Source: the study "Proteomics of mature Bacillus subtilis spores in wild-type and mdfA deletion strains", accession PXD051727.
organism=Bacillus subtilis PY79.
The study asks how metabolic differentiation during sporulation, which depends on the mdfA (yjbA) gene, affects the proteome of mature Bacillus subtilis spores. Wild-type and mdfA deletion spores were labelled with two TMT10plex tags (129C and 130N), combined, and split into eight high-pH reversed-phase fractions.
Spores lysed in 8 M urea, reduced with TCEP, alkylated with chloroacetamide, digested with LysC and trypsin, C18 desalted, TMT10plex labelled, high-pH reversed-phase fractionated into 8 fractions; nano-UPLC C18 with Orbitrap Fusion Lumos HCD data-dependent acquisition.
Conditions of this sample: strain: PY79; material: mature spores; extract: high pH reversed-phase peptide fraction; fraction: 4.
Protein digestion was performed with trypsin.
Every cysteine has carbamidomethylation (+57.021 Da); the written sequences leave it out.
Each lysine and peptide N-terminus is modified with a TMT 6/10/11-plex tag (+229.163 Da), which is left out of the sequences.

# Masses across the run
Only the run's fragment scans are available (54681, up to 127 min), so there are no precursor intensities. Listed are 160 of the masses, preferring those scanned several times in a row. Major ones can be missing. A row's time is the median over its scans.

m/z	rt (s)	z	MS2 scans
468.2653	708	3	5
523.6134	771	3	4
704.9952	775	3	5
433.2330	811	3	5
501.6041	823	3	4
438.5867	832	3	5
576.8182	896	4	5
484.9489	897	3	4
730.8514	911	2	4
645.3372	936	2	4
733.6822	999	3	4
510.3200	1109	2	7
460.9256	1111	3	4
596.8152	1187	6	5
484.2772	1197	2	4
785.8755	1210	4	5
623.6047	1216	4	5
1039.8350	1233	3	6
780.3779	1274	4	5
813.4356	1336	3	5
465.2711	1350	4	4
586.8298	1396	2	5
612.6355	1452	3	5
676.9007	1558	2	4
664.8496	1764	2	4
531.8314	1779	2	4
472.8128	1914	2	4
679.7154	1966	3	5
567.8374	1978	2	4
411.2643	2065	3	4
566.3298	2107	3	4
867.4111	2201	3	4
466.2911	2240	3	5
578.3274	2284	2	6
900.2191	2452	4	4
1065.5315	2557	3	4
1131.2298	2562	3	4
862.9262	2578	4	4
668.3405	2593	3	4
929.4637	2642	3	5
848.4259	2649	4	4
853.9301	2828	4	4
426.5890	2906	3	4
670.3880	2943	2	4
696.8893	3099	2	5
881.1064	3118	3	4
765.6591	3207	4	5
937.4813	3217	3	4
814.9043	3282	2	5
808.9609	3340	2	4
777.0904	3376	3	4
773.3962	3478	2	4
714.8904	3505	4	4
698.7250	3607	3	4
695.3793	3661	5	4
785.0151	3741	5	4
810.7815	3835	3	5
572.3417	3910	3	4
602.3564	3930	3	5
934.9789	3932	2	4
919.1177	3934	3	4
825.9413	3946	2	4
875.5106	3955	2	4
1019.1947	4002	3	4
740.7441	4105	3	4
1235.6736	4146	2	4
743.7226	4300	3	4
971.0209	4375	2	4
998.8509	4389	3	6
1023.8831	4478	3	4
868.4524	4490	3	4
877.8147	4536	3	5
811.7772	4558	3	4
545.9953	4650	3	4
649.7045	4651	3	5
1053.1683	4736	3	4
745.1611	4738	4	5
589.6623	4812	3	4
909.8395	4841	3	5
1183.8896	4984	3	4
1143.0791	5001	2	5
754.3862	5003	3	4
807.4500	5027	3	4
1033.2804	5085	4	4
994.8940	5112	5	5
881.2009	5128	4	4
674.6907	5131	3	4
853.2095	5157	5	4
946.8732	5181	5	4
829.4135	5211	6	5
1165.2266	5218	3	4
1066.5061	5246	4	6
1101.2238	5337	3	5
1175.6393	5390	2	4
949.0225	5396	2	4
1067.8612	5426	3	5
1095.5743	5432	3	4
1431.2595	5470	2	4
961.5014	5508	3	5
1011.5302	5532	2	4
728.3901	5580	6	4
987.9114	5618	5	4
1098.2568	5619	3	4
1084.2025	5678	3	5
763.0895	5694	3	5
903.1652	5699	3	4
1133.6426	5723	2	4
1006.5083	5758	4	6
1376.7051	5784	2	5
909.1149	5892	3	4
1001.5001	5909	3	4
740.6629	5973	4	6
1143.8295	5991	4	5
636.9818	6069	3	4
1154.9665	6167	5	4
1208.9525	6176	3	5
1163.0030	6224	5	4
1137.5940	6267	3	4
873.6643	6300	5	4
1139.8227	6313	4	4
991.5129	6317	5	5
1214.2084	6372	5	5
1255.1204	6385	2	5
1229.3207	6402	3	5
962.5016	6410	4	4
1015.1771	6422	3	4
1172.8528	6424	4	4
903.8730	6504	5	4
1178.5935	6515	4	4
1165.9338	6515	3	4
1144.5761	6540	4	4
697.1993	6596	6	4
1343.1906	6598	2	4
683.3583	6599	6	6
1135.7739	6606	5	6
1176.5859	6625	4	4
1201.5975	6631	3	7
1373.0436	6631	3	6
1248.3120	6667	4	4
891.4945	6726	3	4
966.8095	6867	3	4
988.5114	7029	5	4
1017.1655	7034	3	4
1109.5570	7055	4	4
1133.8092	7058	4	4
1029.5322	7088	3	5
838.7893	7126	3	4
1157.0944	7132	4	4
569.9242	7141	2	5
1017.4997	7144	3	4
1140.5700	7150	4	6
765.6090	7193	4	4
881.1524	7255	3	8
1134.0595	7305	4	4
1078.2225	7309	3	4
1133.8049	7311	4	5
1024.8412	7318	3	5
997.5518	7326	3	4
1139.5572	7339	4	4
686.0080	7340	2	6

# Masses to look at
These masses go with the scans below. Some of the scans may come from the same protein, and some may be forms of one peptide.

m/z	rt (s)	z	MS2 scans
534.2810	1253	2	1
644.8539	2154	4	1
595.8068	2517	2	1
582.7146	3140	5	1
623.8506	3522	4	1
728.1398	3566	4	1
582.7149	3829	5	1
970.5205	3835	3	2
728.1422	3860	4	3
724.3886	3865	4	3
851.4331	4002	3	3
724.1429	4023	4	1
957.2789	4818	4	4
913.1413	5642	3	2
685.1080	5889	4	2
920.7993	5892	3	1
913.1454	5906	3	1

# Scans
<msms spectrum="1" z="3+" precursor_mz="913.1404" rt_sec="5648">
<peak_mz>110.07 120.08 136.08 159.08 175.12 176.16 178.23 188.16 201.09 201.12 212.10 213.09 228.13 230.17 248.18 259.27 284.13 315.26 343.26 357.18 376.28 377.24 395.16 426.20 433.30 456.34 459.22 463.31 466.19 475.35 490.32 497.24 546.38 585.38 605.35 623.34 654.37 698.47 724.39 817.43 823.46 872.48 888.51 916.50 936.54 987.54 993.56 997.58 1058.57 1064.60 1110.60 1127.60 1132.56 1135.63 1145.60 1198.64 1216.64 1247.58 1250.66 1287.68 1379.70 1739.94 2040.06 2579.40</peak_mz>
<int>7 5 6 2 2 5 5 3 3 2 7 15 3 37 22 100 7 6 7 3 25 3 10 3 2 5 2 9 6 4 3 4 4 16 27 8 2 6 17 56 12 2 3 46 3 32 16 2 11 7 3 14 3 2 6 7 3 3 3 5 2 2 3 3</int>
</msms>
Peak identities: 120.08 is immonium F | 159.08 is int AS | 201.09 is int AQ(deam) | 201.12 is int VT | 213.09 is int DP | 230.17 is cleaved tag | 357.18 is int DVAA | 376.28 is y(1) | 377.24 is b(1) | 463.31 is y(2) | 490.32 is b(2) | 605.35 is b(3) | 623.34 is y(3) | 724.39 is y(4) | 817.43 is b(5) | 823.46 is y(5) | 888.51 is a(6) | 916.50 is b(6) | 936.54 is y(6) | 987.54 is b(7) | 993.56 is y(7) | 1058.57 is b(8) | 1064.60 is y(8) | 1127.60 is b(9)-H2O | 1135.63 is y(9) | 1145.60 is b(9) | 1198.64 is b(10)-H2O | 1216.64 is b(10) | 1250.66 is y(10) | 1287.68 is b(11) | 1379.70 is y(11)
ID: FLDPDVAASAAAQ(deam)N(deam)AAGLVTCSK (90%); alternatively FLDPDVAASAAAQN(deam)AAGLVTCSK via the M+1 peak (5%)
Either deamidation, or the instrument picked a heavier isotope.
Protein: a variant or close relative of Uncharacterized protein YvdQ (yvdQ, O06998)

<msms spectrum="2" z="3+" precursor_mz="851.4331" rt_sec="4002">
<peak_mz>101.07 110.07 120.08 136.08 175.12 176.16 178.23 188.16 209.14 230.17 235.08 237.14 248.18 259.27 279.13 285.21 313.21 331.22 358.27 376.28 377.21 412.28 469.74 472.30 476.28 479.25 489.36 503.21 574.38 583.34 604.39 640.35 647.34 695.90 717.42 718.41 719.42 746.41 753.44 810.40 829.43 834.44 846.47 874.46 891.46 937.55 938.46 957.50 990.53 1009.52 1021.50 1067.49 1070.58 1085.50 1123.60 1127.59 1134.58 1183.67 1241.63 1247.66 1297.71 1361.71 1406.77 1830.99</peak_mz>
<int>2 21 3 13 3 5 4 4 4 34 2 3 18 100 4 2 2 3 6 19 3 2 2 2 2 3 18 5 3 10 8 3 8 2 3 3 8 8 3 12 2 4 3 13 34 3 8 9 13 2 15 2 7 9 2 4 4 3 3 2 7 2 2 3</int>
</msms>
Peak identities: 101.07 is immonium Q | 110.07 is immonium H | 136.08 is immonium Y | 230.17 is cleaved tag | 358.27 is y(1)-H2O | 376.28 is y(1) | 377.21 is b(1) | 412.28 is b(2)-CH4SO | 476.28 is b(2) | 489.36 is y(2) | 583.34 is b(4)-CH4SO | 604.39 is y(3) | 647.34 is b(4) | 719.42 is y(4) | 746.41 is b(5)-CH4SO | 810.40 is b(5) | 834.44 is y(5) | 874.46 is b(6)-CH4SO | 891.46 is y(6) | 938.46 is b(6) | 990.53 is y(7) | 1021.50 is b(7)-CH4SO | 1067.49 is b(7)-H2O | 1085.50 is b(7) | 1127.59 is y(8) | 1134.58 is b(8)-CH4SO | 1241.63 is y(9) | 1247.66 is b(9)-CH4SO | 1361.71 is b(10)-CH4SO
ID: M(ox)VGNYQM(ox)LLNHVGDDDLK (99%)
Protein: Uncharacterized protein YvdQ (yvdQ, O06998)

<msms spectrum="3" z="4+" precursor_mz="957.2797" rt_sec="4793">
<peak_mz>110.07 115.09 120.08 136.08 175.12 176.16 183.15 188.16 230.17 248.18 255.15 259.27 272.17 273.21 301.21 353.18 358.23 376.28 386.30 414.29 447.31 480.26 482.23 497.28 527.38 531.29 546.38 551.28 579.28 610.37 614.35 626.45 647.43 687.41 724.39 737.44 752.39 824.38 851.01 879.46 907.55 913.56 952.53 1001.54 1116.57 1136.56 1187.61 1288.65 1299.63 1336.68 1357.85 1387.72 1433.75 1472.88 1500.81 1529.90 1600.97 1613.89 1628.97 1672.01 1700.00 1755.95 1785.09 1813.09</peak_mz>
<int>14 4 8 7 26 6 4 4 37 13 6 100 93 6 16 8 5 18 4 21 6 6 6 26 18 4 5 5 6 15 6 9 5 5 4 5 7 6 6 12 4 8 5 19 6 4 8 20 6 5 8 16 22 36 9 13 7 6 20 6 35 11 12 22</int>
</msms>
Peak identities: 175.12 is y(1) | 230.17 is cleaved tag | 353.18 is int PPAS | 358.23 is b(1) | 480.26 is y(5)-NH3 | 482.23 is int PASPE | 497.28 is y(5) | 579.28 is int PPASPE | 610.37 is y(6) | 952.53 is y(9) | 1336.68 is y(13) | 1357.85 is b(8) | 1433.75 is y(14) | 1472.88 is b(9) | 1529.90 is b(10) | 1600.97 is a(11) | 1628.97 is b(11) | 1672.01 is a(12) | 1700.00 is b(12) | 1785.09 is a(13) | 1813.09 is b(13)
ID: QVSTILKEN(deam)GVALPPASPEPPTADLNDIPPGAR via the M+2 peak (90%)
Protein: Uncharacterized protein YvdQ (yvdQ, O06998)

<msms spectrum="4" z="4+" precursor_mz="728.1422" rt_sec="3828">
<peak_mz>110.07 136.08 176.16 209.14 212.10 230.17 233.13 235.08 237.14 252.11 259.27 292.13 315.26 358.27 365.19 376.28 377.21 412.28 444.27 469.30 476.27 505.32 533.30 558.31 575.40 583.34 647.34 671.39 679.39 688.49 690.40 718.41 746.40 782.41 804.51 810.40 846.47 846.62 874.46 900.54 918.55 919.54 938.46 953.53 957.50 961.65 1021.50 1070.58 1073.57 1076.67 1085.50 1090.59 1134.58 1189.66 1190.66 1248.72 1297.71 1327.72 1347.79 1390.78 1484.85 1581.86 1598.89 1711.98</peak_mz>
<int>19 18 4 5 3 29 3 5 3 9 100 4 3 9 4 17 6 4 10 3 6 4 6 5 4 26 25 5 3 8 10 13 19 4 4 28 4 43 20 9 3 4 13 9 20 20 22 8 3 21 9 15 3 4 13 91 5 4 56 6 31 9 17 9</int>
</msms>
Compared with scan 2, this peptide measures about 357.26 Da heavier. Shared peaks include scan 2's b(1), b(2), b(4), b(5), b(6), b(7) and y(1). Shifted by that mass: that scan's y(2) to 846.62 (y(3) here), y(3) to 961.65 (y(4) here), y(4) to 1076.67 (y(5) here), y(6) to 1248.72 (y(7) here), y(7) to 1347.79 (y(8) here).
Peak identities: 110.07 is immonium H | 136.08 is immonium Y | 209.14 is int HV-CO | 230.17 is cleaved tag | 237.14 is int HV | 252.11 is int NH | 292.13 is int YQ | 358.27 is y(1)-H2O | 365.19 is int LNH | 376.28 is y(1) | 377.21 is b(1) | 412.28 is b(2)-CH4SO | 469.30 is b(3)-CH4SO | 476.27 is b(2) | 533.30 is b(3) | 583.34 is b(4)-CH4SO | 647.34 is b(4) | 746.40 is b(5)-CH4SO | 782.41 is a(5) | 810.40 is b(5) | 846.62 is y(3) | 874.46 is b(6)-CH4SO | 938.46 is b(6) | 961.65 is y(4) | 1021.50 is b(7)-CH4SO | 1076.67 is y(5) | 1085.50 is b(7) | 1134.58 is b(8)-CH4SO | 1248.72 is y(7) | 1347.79 is y(8) | 1484.85 is y(9) | 1581.86 is y(10)-NH3 | 1598.89 is y(10) | 1711.98 is y(11)
ID: M(ox)VGNYQM(ox)LLNHVGDDDLKK (99%)
Protein: Uncharacterized protein YvdQ (yvdQ, O06998)

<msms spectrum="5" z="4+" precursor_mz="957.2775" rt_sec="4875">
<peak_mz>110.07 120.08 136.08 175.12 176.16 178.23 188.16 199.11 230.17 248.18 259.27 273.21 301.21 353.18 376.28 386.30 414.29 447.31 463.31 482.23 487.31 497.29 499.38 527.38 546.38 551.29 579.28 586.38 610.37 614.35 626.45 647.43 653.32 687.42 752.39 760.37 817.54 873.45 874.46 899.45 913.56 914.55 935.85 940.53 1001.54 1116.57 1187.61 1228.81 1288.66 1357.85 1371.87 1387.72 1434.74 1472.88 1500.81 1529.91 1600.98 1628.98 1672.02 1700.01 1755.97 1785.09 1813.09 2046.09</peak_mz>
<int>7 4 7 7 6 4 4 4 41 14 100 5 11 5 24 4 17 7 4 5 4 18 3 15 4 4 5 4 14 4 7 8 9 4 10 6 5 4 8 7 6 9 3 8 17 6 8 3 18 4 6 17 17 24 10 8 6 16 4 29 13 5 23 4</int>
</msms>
Peak identities: 175.12 is y(1) | 230.17 is cleaved tag | 353.18 is int PPAS | 482.23 is int PASPE | 497.29 is y(5) | 579.28 is int PPASPE | 610.37 is y(6) | 1228.81 is b(7) | 1357.85 is b(8) | 1472.88 is b(9) | 1529.91 is b(10) | 1600.98 is a(11) | 1628.98 is b(11) | 1672.02 is a(12) | 1700.01 is b(12) | 1813.09 is b(13)
ID: QVSTILKEN(deam)GVALPPASPEPPTADLNDIPPGAR via the M+2 peak (80%)
Protein: Uncharacterized protein YvdQ (yvdQ, O06998), if the peptide is right

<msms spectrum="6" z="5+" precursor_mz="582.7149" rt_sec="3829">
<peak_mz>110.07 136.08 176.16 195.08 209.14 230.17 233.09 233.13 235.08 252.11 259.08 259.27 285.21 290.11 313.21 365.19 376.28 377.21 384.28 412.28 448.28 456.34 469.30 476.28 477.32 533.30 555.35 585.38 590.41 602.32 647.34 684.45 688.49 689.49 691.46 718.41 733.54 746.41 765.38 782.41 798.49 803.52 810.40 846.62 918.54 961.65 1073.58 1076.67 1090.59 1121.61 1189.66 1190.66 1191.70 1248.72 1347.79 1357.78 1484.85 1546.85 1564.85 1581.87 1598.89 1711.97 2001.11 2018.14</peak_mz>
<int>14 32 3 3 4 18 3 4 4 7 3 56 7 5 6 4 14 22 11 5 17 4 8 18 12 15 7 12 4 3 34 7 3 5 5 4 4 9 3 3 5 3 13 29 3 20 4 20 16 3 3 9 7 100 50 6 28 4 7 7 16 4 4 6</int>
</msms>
Same neutral mass as scan 4, in a different charge state and at about the same time. Shared peaks include that scan's y(3), y(4), y(5), y(7), y(8), y(9), y(10) and y(11).
Peak identities: 110.07 is immonium H | 136.08 is immonium Y | 230.17 is cleaved tag | 252.11 is int NH | 365.19 is int LNH | 376.28 is y(1) | 377.21 is b(1) | 412.28 is b(2)-CH4SO | 448.28 is a(2) | 469.30 is b(3)-CH4SO | 476.28 is b(2) | 533.30 is b(3) | 647.34 is b(4) | 733.54 is y(2) | 746.41 is b(5)-CH4SO | 782.41 is a(5) | 810.40 is b(5) | 846.62 is y(3) | 961.65 is y(4) | 1076.67 is y(5) | 1191.70 is y(6) | 1248.72 is y(7) | 1347.79 is y(8) | 1484.85 is y(9) | 1581.87 is y(10)-NH3 | 1598.89 is y(10) | 1711.97 is y(11)
ID: M(ox)VGNYQM(ox)LLNHVGDDDLKK (99%)
Protein: Uncharacterized protein YvdQ (yvdQ, O06998)
Further peaks fit a co-eluting peptide: LLEVNQETITK/3 at m/z 582.69, with 456.34 is b(2) | 477.32 is y(2) | 585.38 is b(3) | 590.41 is y(3) | 684.45 is b(4) | 691.46 is y(4) | 798.49 is b(5)

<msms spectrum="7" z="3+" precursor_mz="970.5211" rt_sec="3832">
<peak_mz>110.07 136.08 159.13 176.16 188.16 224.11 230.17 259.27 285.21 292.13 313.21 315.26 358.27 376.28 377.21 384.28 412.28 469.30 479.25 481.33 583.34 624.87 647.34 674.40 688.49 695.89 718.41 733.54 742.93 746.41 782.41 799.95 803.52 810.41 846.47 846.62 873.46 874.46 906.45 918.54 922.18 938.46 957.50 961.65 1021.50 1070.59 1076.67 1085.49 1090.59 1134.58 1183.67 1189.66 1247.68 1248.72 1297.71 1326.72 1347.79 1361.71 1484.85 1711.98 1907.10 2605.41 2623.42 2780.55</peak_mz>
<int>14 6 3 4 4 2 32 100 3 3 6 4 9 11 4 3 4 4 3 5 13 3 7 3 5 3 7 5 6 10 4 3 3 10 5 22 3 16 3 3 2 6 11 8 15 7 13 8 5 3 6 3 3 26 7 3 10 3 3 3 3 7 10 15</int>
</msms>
Same neutral mass as scan 4, at another charge and at about the same time. Shared peaks include scan 4's y(1), y(3), y(4), y(5), y(7), y(8), y(9) and y(11).
Peak identities: 110.07 is immonium H | 136.08 is immonium Y | 230.17 is cleaved tag | 358.27 is y(1)-H2O | 376.28 is y(1) | 377.21 is b(1) | 412.28 is b(2)-CH4SO | 469.30 is b(3)-CH4SO | 481.33 is y(4)²⁺ | 583.34 is b(4)-CH4SO | 624.87 is y(7)²⁺ | 647.34 is b(4) | 674.40 is y(8)²⁺ | 733.54 is y(2) | 742.93 is y(9)²⁺ | 746.41 is b(5)-CH4SO | 782.41 is a(5) | 799.95 is y(10)²⁺ | 810.41 is b(5) | 846.62 is y(3) | 874.46 is b(6)-CH4SO | 938.46 is b(6) | 961.65 is y(4) | 1021.50 is b(7)-CH4SO | 1076.67 is y(5) | 1085.49 is b(7) | 1134.58 is b(8)-CH4SO | 1248.72 is y(7) | 1347.79 is y(8) | 1361.71 is b(10)-CH4SO | 1484.85 is y(9) | 1711.98 is y(11)
ID: M(ox)VGNYQM(ox)LLNHVGDDDLKK (99%)
Protein: Uncharacterized protein YvdQ (yvdQ, O06998)

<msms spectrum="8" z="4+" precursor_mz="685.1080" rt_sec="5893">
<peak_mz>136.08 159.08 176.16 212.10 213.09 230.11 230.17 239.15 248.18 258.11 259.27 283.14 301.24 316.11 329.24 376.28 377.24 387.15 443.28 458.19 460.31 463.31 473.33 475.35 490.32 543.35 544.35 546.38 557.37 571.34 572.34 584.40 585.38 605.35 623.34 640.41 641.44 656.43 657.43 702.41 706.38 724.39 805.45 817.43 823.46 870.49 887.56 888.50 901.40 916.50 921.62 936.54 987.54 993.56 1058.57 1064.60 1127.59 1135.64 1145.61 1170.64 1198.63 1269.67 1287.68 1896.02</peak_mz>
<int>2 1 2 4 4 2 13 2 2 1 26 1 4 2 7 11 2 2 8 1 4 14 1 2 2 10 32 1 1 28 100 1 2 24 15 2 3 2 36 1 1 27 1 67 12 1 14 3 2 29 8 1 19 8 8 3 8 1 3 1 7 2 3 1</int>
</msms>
The same neutral mass as scan 1, in a different charge state, but 4 min later. Recurring here: that scan's y(2), y(3), y(4), y(5), y(6), y(7), y(8) and y(9).
Peak identities: 159.08 is int AS | 212.10 is int AAS-H2O | 213.09 is int DP | 230.11 is int AAS | 230.17 is cleaved tag | 258.11 is int N(deam)AA | 316.11 is int AQ(deam)N(deam) | 376.28 is y(1) | 377.24 is b(1) | 387.15 is int AAQ(deam)N(deam) | 463.31 is y(2) | 490.32 is b(2) | 605.35 is b(3) | 623.34 is y(3) | 702.41 is b(4) | 706.38 is y(4)-H2O | 724.39 is y(4) | 805.45 is y(5)-H2O | 817.43 is b(5) | 823.46 is y(5) | 888.50 is a(6) | 916.50 is b(6) | 936.54 is y(6) | 987.54 is b(7) | 993.56 is y(7) | 1058.57 is b(8) | 1064.60 is y(8) | 1127.59 is b(9)-H2O | 1135.64 is y(9) | 1145.61 is b(9) | 1198.63 is b(10)-H2O | 1269.67 is b(11)-H2O | 1287.68 is b(11)
ID: FLDPDVAASAAAQ(deam)N(deam)AAGLVTCSK (55%); alternatively FLDPDVAASAAAQN(deam)AAGLVTCSK via the M+1 peak (30%); alternatively FLDPDVAASAAAQ(deam)NAAGLVTCSK via the M+1 peak (5%)
Either deamidation, or the instrument picked a heavier isotope.
Protein: a variant or close relative of Uncharacterized protein YvdQ (yvdQ, O06998)

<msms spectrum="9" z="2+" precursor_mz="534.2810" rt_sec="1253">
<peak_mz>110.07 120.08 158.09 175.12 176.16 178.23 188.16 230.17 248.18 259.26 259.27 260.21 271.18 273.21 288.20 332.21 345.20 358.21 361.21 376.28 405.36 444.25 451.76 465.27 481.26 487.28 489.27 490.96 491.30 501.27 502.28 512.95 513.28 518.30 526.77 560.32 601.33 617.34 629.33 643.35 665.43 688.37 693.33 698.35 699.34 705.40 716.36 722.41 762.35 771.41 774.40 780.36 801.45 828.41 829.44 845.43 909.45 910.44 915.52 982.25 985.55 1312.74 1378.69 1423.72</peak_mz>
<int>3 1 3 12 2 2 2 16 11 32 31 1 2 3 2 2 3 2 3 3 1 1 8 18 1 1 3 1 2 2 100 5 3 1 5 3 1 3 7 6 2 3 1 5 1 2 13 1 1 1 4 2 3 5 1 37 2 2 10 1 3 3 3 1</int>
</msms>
Peak identities: 158.09 is y(1)-NH3 | 175.12 is y(1) | 230.17 is cleaved tag | 271.18 is y(2)-NH3 | 288.20 is y(2) | 358.21 is y(3)-NH3 | 361.21 is b(1) | 444.25 is b(2)-CH4SO | 501.27 is b(3)-CH4SO | 502.28 is precursor-CH4SO²⁺ | 560.32 is y(5) | 629.33 is b(4)-CH4SO | 643.35 is y(6)-CH4SO | 693.33 is b(4) | 716.36 is b(5)-CH4SO | 762.35 is b(5)-H2O | 780.36 is b(5) | 829.44 is b(6)-CH4SO
ID: MM(ox)GQSIR (85%)
Protein: Uncharacterized protein YvdQ (yvdQ, O06998)

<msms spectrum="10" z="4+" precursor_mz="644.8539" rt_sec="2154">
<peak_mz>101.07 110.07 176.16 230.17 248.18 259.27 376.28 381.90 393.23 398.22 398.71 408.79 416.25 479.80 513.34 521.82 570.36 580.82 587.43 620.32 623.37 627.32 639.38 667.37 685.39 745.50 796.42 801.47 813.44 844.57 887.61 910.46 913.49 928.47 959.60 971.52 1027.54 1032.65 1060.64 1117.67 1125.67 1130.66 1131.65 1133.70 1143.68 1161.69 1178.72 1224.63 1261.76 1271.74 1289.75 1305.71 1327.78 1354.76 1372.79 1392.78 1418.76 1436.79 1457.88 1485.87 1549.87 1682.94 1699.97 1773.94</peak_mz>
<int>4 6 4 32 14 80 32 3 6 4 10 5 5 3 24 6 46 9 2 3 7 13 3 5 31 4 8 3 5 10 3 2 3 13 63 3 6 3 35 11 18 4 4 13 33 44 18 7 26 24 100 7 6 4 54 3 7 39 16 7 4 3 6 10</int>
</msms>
Peak identities: 101.07 is immonium Q | 110.07 is immonium H | 230.17 is cleaved tag | 376.28 is y(1) | 398.22 is y(5)-H2O²⁺ | 398.71 is y(5)-NH3²⁺ | 513.34 is y(2) | 521.82 is b(6)-H2O²⁺ | 570.36 is y(3) | 587.43 is b(1) | 667.37 is y(4)-H2O | 685.39 is y(4) | 745.50 is b(3) | 796.42 is y(5)-NH3 | 813.44 is y(5) | 844.57 is b(4) | 910.46 is y(6)-H2O | 928.47 is y(6) | 959.60 is b(5) | 1027.54 is y(7) | 1032.65 is a(6) | 1060.64 is b(6) | 1133.70 is a(7) | 1143.68 is b(7)-H2O | 1161.69 is b(7) | 1261.76 is a(8) | 1271.74 is b(8)-H2O | 1289.75 is b(8) | 1372.79 is b(9)-CH4SO | 1418.76 is b(9)-H2O | 1436.79 is b(9) | 1485.87 is b(10)-CH4SO | 1549.87 is b(10) | 1699.97 is b(12)-CH4SO
ID: KTGVDTTQM(ox)IVDQDGHK (99%)
Protein: 5-dehydro-2-deoxygluconokinase (iolC, P42414)

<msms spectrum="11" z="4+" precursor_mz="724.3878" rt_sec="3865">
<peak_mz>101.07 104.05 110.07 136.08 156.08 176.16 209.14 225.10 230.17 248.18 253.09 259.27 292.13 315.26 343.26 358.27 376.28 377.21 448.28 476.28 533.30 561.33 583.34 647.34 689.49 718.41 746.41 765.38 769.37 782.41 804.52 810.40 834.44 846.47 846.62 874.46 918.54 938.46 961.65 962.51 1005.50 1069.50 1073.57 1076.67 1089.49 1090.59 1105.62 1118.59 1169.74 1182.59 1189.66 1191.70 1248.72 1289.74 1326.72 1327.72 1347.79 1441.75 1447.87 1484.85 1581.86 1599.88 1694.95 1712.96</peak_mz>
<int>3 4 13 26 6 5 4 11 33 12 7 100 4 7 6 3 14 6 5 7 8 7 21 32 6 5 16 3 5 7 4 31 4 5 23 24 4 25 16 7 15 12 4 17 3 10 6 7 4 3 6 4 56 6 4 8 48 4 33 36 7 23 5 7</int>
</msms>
Relative to scan 6, the neutral mass is about 15.02 Da lighter. The peaks in common include that scan's y(1), y(3), y(4), y(5), y(6), y(7), y(8) and y(9).
Peak identities: 101.07 is immonium Q | 104.05 is immonium M | 110.07 is immonium H | 136.08 is immonium Y | 225.10 is int N(deam)H-CO | 230.17 is cleaved tag | 253.09 is int N(deam)H | 292.13 is int YQ | 358.27 is y(1)-H2O | 376.28 is y(1) | 377.21 is b(1) | 448.28 is a(2) | 476.28 is b(2) | 533.30 is b(3) | 583.34 is b(4)-CH4SO | 647.34 is b(4) | 746.41 is b(5)-CH4SO | 765.38 is b(11)-H2O²⁺ | 782.41 is a(5) | 810.40 is b(5) | 846.62 is y(3) | 874.46 is b(6)-CH4SO | 938.46 is b(6) | 961.65 is y(4) | 1005.50 is b(7)-CH4SO | 1069.50 is b(7) | 1076.67 is y(5) | 1118.59 is b(8)-CH4SO | 1182.59 is b(8) | 1191.70 is y(6) | 1248.72 is y(7) | 1347.79 is y(8) | 1484.85 is y(9) | 1581.86 is y(10)-H2O | 1599.88 is y(10) | 1694.95 is y(11)-H2O | 1712.96 is y(11)
ID: M(ox)VGNYQMLLN(deam)HVGDDDLKK (90%)
Protein: Uncharacterized protein YvdQ (yvdQ, O06998)

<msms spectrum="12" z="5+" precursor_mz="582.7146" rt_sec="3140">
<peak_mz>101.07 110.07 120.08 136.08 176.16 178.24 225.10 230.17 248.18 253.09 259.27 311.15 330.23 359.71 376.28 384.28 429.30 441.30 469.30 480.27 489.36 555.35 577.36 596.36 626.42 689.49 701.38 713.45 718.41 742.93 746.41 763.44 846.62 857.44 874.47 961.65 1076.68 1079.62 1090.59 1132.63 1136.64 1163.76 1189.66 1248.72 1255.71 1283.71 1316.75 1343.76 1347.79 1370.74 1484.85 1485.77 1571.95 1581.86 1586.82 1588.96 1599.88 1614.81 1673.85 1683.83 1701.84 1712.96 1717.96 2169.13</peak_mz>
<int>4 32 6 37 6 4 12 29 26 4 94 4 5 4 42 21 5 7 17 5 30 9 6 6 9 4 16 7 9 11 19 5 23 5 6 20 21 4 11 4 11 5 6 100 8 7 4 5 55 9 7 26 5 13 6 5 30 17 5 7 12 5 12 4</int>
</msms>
Same precursor as scan 6, but 11 min earlier. Shared peaks include scan 6's y(1), y(3), y(4), y(5), y(7), y(8) and y(9).
Peak identities: 101.07 is immonium Q | 110.07 is immonium H | 136.08 is immonium Y | 230.17 is cleaved tag | 376.28 is y(1) | 469.30 is b(3)-CH4SO | 596.36 is y(6)²⁺ | 742.93 is y(9)²⁺ | 746.41 is b(5)-CH4SO | 846.62 is y(3) | 874.47 is b(6)-CH4SO | 961.65 is y(4) | 1076.68 is y(5) | 1248.72 is y(7) | 1347.79 is y(8) | 1484.85 is y(9) | 1581.86 is y(10)-NH3 | 1701.84 is b(13)-NH3
ID: M(ox)VGNYQM(ox)LLNHVGDDDLKK (90%)
Protein: Uncharacterized protein YvdQ (yvdQ, O06998)

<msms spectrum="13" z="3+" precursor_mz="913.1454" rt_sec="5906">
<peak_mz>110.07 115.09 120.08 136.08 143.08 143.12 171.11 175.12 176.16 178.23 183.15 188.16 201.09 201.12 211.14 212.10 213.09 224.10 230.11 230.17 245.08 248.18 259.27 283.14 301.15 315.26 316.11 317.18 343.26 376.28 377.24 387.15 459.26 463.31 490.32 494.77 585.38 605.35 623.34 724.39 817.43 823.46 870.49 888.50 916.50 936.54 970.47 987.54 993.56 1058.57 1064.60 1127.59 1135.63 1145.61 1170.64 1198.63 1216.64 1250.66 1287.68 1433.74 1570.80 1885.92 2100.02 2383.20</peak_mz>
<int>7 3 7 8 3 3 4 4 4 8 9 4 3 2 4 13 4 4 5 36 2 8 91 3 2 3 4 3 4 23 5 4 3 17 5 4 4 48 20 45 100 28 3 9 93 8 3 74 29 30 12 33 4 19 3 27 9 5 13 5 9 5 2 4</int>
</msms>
Peak identities: 115.09 is int AA-CO | 120.08 is immonium F | 143.08 is int AA | 143.12 is int VA-CO | 171.11 is int VA | 201.12 is int VT | 212.10 is int AAS-H2O | 213.09 is int DP | 230.11 is int AAS | 230.17 is cleaved tag | 301.15 is int AASA | 376.28 is y(1) | 377.24 is b(1) | 463.31 is y(2) | 490.32 is b(2) | 605.35 is b(3) | 623.34 is y(3) | 724.39 is y(4) | 817.43 is b(5) | 823.46 is y(5) | 888.50 is a(6) | 916.50 is b(6) | 936.54 is y(6) | 987.54 is b(7) | 993.56 is y(7) | 1058.57 is b(8) | 1064.60 is y(8) | 1127.59 is b(9)-H2O | 1135.63 is y(9) | 1145.61 is b(9) | 1198.63 is b(10)-H2O | 1216.64 is b(10) | 1250.66 is y(10) | 1287.68 is b(11)
ID: FLDPDVAASAAAQN(deam)AAGLVTCSK via the M+1 peak (80%); alternatively FLDPDVAASAAAQ(deam)N(deam)AAGLVTCSK (5%)
Either deamidation, or the instrument picked a heavier isotope.
Protein: a variant or close relative of Uncharacterized protein YvdQ (yvdQ, O06998)

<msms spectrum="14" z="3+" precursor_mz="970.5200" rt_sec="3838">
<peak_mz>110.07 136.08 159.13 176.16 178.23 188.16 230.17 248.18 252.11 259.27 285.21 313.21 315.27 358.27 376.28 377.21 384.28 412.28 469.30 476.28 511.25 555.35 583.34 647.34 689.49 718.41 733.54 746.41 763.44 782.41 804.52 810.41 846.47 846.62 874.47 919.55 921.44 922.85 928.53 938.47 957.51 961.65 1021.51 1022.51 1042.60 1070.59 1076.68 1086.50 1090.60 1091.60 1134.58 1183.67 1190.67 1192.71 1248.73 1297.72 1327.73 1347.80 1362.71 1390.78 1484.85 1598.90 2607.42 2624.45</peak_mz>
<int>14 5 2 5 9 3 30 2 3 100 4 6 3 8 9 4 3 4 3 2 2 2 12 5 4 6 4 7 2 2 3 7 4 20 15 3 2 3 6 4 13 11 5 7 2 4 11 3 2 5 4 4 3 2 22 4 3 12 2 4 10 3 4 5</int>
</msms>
The same neutral mass as scan 6, in a different charge state and at about the same time. Recurring here: that scan's y(2), y(3), y(4), y(5), y(7), y(8), y(9) and y(10).
Peak identities: 110.07 is immonium H | 136.08 is immonium Y | 230.17 is cleaved tag | 358.27 is y(1)-H2O | 376.28 is y(1) | 377.21 is b(1) | 412.28 is b(2)-CH4SO | 469.30 is b(3)-CH4SO | 476.28 is b(2) | 583.34 is b(4)-CH4SO | 647.34 is b(4) | 733.54 is y(2) | 746.41 is b(5)-CH4SO | 782.41 is a(5) | 810.41 is b(5) | 846.62 is y(3) | 874.47 is b(6)-CH4SO | 921.44 is b(6)-NH3 | 938.47 is b(6) | 961.65 is y(4) | 1021.51 is b(7)-CH4SO | 1076.68 is y(5) | 1134.58 is b(8)-CH4SO | 1248.73 is y(7) | 1347.80 is y(8) | 1484.85 is y(9) | 1598.90 is y(10)
ID: M(ox)VGNYQM(ox)LLNHVGDDDLKK (99%)
Protein: Uncharacterized protein YvdQ (yvdQ, O06998)

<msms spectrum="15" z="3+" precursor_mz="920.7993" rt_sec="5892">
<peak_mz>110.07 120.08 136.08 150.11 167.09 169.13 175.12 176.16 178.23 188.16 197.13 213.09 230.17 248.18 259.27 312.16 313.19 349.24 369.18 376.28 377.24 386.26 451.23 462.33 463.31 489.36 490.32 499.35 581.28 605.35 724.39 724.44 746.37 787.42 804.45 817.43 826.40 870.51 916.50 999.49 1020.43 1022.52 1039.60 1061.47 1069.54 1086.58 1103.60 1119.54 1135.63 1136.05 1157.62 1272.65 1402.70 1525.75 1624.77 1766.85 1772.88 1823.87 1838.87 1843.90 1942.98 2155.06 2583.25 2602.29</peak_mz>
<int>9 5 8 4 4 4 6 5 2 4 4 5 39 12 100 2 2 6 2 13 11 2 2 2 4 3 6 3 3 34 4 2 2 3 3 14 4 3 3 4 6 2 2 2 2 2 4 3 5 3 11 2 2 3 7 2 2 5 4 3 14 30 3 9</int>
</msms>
Peak identities: 120.08 is immonium F | 230.17 is cleaved tag | 312.16 is int PDV | 313.19 is int AAGL | 349.24 is a(1) | 376.28 is y(1) | 377.24 is b(1) | 462.33 is a(2) | 463.31 is y(2) | 490.32 is b(2) | 605.35 is b(3) | 724.39 is y(4) | 817.43 is b(5) | 916.50 is b(6) | 1135.63 is y(9) | 1136.05 is y(21)²⁺
ID: FLDPDVAASAAAENAAGLVTCSK and an aluminium ion in place of three protons (+23.958 Da), position not fixed by the fragments (40%)
Protein: Uncharacterized protein YvdQ (yvdQ, O06998), if the peptide is right

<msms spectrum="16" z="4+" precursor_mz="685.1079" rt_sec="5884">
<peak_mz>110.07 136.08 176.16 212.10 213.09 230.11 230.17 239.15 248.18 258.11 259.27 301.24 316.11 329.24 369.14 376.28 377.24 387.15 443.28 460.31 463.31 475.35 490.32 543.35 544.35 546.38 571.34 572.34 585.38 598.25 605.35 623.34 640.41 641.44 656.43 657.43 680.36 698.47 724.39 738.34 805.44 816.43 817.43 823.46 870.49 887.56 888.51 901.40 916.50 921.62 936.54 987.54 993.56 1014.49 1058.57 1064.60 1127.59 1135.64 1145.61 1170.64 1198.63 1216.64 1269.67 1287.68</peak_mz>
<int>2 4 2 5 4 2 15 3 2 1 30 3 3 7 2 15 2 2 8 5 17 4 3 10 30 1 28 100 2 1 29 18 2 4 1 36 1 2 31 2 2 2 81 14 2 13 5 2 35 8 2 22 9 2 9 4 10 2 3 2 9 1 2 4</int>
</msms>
The same neutral mass as scan 1, at another charge, but 4 min later. Recurring here: scan 1's y(2), y(3), y(4), y(5), y(6), y(7), y(8) and y(9).
Peak identities: 212.10 is int AAS-H2O | 213.09 is int DP | 230.11 is int AAS | 230.17 is cleaved tag | 258.11 is int N(deam)AA | 316.11 is int AQ(deam)N(deam) | 376.28 is y(1) | 377.24 is b(1) | 387.15 is int AAQ(deam)N(deam) | 463.31 is y(2) | 490.32 is b(2) | 605.35 is b(3) | 623.34 is y(3) | 724.39 is y(4) | 805.44 is y(5)-H2O | 817.43 is b(5) | 823.46 is y(5) | 888.51 is a(6) | 916.50 is b(6) | 936.54 is y(6) | 987.54 is b(7) | 993.56 is y(7) | 1058.57 is b(8) | 1064.60 is y(8) | 1127.59 is b(9)-H2O | 1135.64 is y(9) | 1145.61 is b(9) | 1198.63 is b(10)-H2O | 1216.64 is b(10) | 1269.67 is b(11)-H2O | 1287.68 is b(11)
ID: FLDPDVAASAAAQ(deam)N(deam)AAGLVTCSK (55%); alternatively FLDPDVAASAAAQN(deam)AAGLVTCSK via the M+1 peak (30%); alternatively FLDPDVAASAAAQ(deam)NAAGLVTCSK via the M+1 peak (5%)
Either deamidation, or the instrument picked a heavier isotope.
Protein: a variant or close relative of Uncharacterized protein YvdQ (yvdQ, O06998)

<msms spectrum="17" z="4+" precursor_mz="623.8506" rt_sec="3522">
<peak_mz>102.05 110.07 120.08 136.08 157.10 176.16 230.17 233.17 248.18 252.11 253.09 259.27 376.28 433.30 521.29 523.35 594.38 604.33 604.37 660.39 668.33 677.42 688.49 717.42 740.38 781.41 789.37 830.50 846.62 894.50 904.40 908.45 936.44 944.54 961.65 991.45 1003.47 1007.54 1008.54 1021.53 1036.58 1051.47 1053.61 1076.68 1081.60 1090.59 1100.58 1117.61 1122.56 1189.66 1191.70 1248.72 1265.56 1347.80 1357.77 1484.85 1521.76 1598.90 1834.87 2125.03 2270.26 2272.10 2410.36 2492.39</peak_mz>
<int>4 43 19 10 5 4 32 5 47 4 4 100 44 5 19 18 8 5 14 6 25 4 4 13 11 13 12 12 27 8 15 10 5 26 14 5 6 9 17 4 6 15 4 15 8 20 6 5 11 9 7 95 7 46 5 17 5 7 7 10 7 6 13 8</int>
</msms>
Compared with scan 12, this peptide measures about 417.16 Da lighter. Recurring here: that scan's y(1), y(3), y(4), y(5), y(7), y(8) and y(9).
Peak identities: 110.07 is immonium H | 136.08 is immonium Y | 157.10 is int VG | 230.17 is cleaved tag | 252.11 is int NH | 376.28 is y(1) | 521.29 is b(2) | 604.33 is b(3)-CH4SO | 668.33 is b(3) | 717.42 is b(4)-CH4SO | 781.41 is b(4) | 830.50 is b(5)-CH4SO | 846.62 is y(3) | 894.50 is b(5) | 944.54 is b(6)-CH4SO | 961.65 is y(4) | 1008.54 is b(6) | 1076.68 is y(5) | 1081.60 is b(7)-CH4SO | 1191.70 is y(6) | 1248.72 is y(7) | 1347.80 is y(8) | 1484.85 is y(9) | 1598.90 is y(10) | 2492.39 is precursor
ID: YQM(ox)LLNHVGDDDLKK (99%)
Protein: Uncharacterized protein YvdQ (yvdQ, O06998)

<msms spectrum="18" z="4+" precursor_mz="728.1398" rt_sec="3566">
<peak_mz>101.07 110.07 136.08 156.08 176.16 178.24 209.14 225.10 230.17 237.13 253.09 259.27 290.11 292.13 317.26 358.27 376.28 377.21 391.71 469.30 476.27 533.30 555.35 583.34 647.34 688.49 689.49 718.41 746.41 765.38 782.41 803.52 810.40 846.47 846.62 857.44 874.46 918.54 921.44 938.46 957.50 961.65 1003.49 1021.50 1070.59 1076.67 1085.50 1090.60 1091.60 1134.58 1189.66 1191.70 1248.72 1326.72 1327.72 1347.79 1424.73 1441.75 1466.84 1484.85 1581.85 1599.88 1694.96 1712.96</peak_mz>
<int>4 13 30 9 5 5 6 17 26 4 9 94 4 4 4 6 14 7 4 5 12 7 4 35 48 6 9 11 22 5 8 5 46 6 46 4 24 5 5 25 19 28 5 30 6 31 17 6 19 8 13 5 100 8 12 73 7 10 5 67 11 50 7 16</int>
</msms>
The same neutral mass as scan 12, in a different charge state, but 7 min later. Recurring here: that scan's y(1), y(3), y(4), y(5), y(7), y(8) and y(9).
Peak identities: 101.07 is immonium Q | 110.07 is immonium H | 136.08 is immonium Y | 209.14 is int HV-CO | 230.17 is cleaved tag | 237.13 is int HV | 292.13 is int YQ | 358.27 is y(1)-H2O | 376.28 is y(1) | 377.21 is b(1) | 469.30 is b(3)-CH4SO | 476.27 is b(2) | 533.30 is b(3) | 583.34 is b(4)-CH4SO | 647.34 is b(4) | 746.41 is b(5)-CH4SO | 782.41 is a(5) | 810.40 is b(5) | 846.62 is y(3) | 874.46 is b(6)-CH4SO | 921.44 is b(6)-NH3 | 938.46 is b(6) | 961.65 is y(4) | 1021.50 is b(7)-CH4SO | 1076.67 is y(5) | 1085.50 is b(7) | 1134.58 is b(8)-CH4SO | 1191.70 is y(6) | 1248.72 is y(7) | 1347.79 is y(8) | 1466.84 is y(9)-H2O | 1484.85 is y(9) | 1581.85 is y(10)-NH3 | 1694.96 is y(11)-NH3
ID: M(ox)VGNYQM(ox)LLNHVGDDDLKK (99%)
Protein: Uncharacterized protein YvdQ (yvdQ, O06998)

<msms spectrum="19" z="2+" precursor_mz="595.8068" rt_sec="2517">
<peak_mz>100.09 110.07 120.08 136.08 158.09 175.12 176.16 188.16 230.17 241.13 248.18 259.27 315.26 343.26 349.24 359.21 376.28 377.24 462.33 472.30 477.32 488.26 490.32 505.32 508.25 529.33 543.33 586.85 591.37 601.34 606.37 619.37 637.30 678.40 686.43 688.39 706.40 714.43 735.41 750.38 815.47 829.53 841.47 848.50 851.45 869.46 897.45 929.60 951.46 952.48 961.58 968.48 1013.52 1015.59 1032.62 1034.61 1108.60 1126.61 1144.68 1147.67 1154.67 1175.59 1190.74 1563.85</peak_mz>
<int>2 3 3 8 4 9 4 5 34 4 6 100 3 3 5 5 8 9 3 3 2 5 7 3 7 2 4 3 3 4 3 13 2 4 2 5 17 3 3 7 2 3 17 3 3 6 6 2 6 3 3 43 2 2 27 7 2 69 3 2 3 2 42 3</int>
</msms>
Peak identities: 120.08 is immonium F | 136.08 is immonium Y | 158.09 is y(1)-NH3 | 175.12 is y(1) | 230.17 is cleaved tag | 349.24 is a(1) | 377.24 is b(1) | 462.33 is a(2) | 490.32 is b(2) | 508.25 is y(4)-CH4SO | 591.37 is a(3) | 619.37 is b(3) | 637.30 is y(5)-CH4SO | 678.40 is a(4) | 688.39 is b(4)-H2O | 706.40 is b(4) | 750.38 is y(6)-CH4SO | 841.47 is a(5) | 851.45 is b(5)-H2O | 869.46 is b(5)
ID: FIESYM(ox)R (90%); alternatively FLESYM(ox)R (5%)
Leucine and isoleucine cannot be told apart here.
Protein: 5-dehydro-2-deoxygluconokinase (iolC, P42414)

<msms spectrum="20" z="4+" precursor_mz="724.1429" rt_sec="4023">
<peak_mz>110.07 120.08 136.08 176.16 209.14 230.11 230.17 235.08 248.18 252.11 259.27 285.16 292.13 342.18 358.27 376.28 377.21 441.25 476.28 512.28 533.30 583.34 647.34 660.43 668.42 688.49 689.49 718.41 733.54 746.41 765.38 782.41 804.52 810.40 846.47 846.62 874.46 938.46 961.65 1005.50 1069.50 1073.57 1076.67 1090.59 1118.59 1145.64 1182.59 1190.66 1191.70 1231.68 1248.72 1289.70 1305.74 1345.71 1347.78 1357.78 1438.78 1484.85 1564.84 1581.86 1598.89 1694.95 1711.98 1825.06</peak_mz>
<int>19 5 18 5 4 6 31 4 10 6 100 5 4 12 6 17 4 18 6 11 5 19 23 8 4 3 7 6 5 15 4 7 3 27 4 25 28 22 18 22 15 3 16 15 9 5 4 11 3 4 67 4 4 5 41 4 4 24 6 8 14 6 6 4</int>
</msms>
Compared with scan 18, the neutral mass is about 15.99 Da lighter. Recurring here: that scan's y(1), y(3), y(4), y(5), y(6), y(7), y(8) and y(9). Moved by the same mass: that scan's b(7) to 1069.50.
Peak identities: 110.07 is immonium H | 136.08 is immonium Y | 230.17 is cleaved tag | 252.11 is int NH | 292.13 is int YQ | 358.27 is y(1)-H2O | 376.28 is y(1) | 377.21 is b(1) | 476.28 is b(2) | 533.30 is b(3) | 583.34 is b(4)-CH4SO | 647.34 is b(4) | 733.54 is y(2) | 746.41 is b(5)-CH4SO | 765.38 is b(11)-NH3²⁺ | 782.41 is a(5) | 810.40 is b(5) | 846.62 is y(3) | 874.46 is b(6)-CH4SO | 938.46 is b(6) | 961.65 is y(4) | 1005.50 is b(7)-CH4SO | 1069.50 is b(7) | 1076.67 is y(5) | 1118.59 is b(8)-CH4SO | 1182.59 is b(8) | 1191.70 is y(6) | 1231.68 is b(9)-CH4SO | 1248.72 is y(7) | 1345.71 is b(10)-CH4SO | 1347.78 is y(8) | 1484.85 is y(9) | 1581.86 is y(10)-NH3 | 1598.89 is y(10) | 1694.95 is y(11)-NH3 | 1711.98 is y(11) | 1825.06 is y(12)
ID: M(ox)VGNYQMLLNHVGDDDLKK (99%)
Protein: Uncharacterized protein YvdQ (yvdQ, O06998)

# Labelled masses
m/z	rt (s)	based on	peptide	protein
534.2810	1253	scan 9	MM(ox)GQSIR	yvdQ
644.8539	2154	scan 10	KTGVDTTQM(ox)IVDQDGHK	iolC
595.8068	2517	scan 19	FIESYM(ox)R	iolC
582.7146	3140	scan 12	M(ox)VGNYQM(ox)LLNHVGDDDLKK	yvdQ
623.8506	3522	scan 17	YQM(ox)LLNHVGDDDLKK	yvdQ
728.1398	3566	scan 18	M(ox)VGNYQM(ox)LLNHVGDDDLKK	yvdQ
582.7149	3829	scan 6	M(ox)VGNYQM(ox)LLNHVGDDDLKK	yvdQ
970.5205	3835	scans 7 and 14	M(ox)VGNYQM(ox)LLNHVGDDDLKK	yvdQ
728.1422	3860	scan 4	M(ox)VGNYQM(ox)LLNHVGDDDLKK	yvdQ
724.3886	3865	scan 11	M(ox)VGNYQMLLN(deam)HVGDDDLKK	yvdQ
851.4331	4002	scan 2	M(ox)VGNYQM(ox)LLNHVGDDDLK	yvdQ
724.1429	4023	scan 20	M(ox)VGNYQMLLNHVGDDDLKK	yvdQ
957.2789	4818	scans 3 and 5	QVSTILKEN(deam)GVALPPASPEPPTADLNDIPPGAR via the M+2 peak	yvdQ
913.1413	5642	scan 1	FLDPDVAASAAAQ(deam)N(deam)AAGLVTCSK	a variant or close relative of yvdQ
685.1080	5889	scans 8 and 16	FLDPDVAASAAAQ(deam)N(deam)AAGLVTCSK (uncertain)	a variant or close relative of yvdQ
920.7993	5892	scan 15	FLDPDVAASAAAENAAGLVTCSK and an aluminium ion in place of three protons (+23.958 Da), position not fixed by the fragments (only a guess)	yvdQ, if the peptide is right
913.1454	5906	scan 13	FLDPDVAASAAAQN(deam)AAGLVTCSK via the M+1 peak (uncertain)	a variant or close relative of yvdQ

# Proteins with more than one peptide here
- Scans 1, 2, 3, 4, 6, 7, 8, 9, 11, 12, 13, 14, 16, 17, 18 and 20: 6 peptides of Uncharacterized protein YvdQ (yvdQ, O06998) or of its close relatives. Scans 5 and 15 may belong here too.
- Scans 10 and 19: 2 peptides of 5-dehydro-2-deoxygluconokinase (iolC, P42414). These scans cover residues 74-97 of its 325 residues.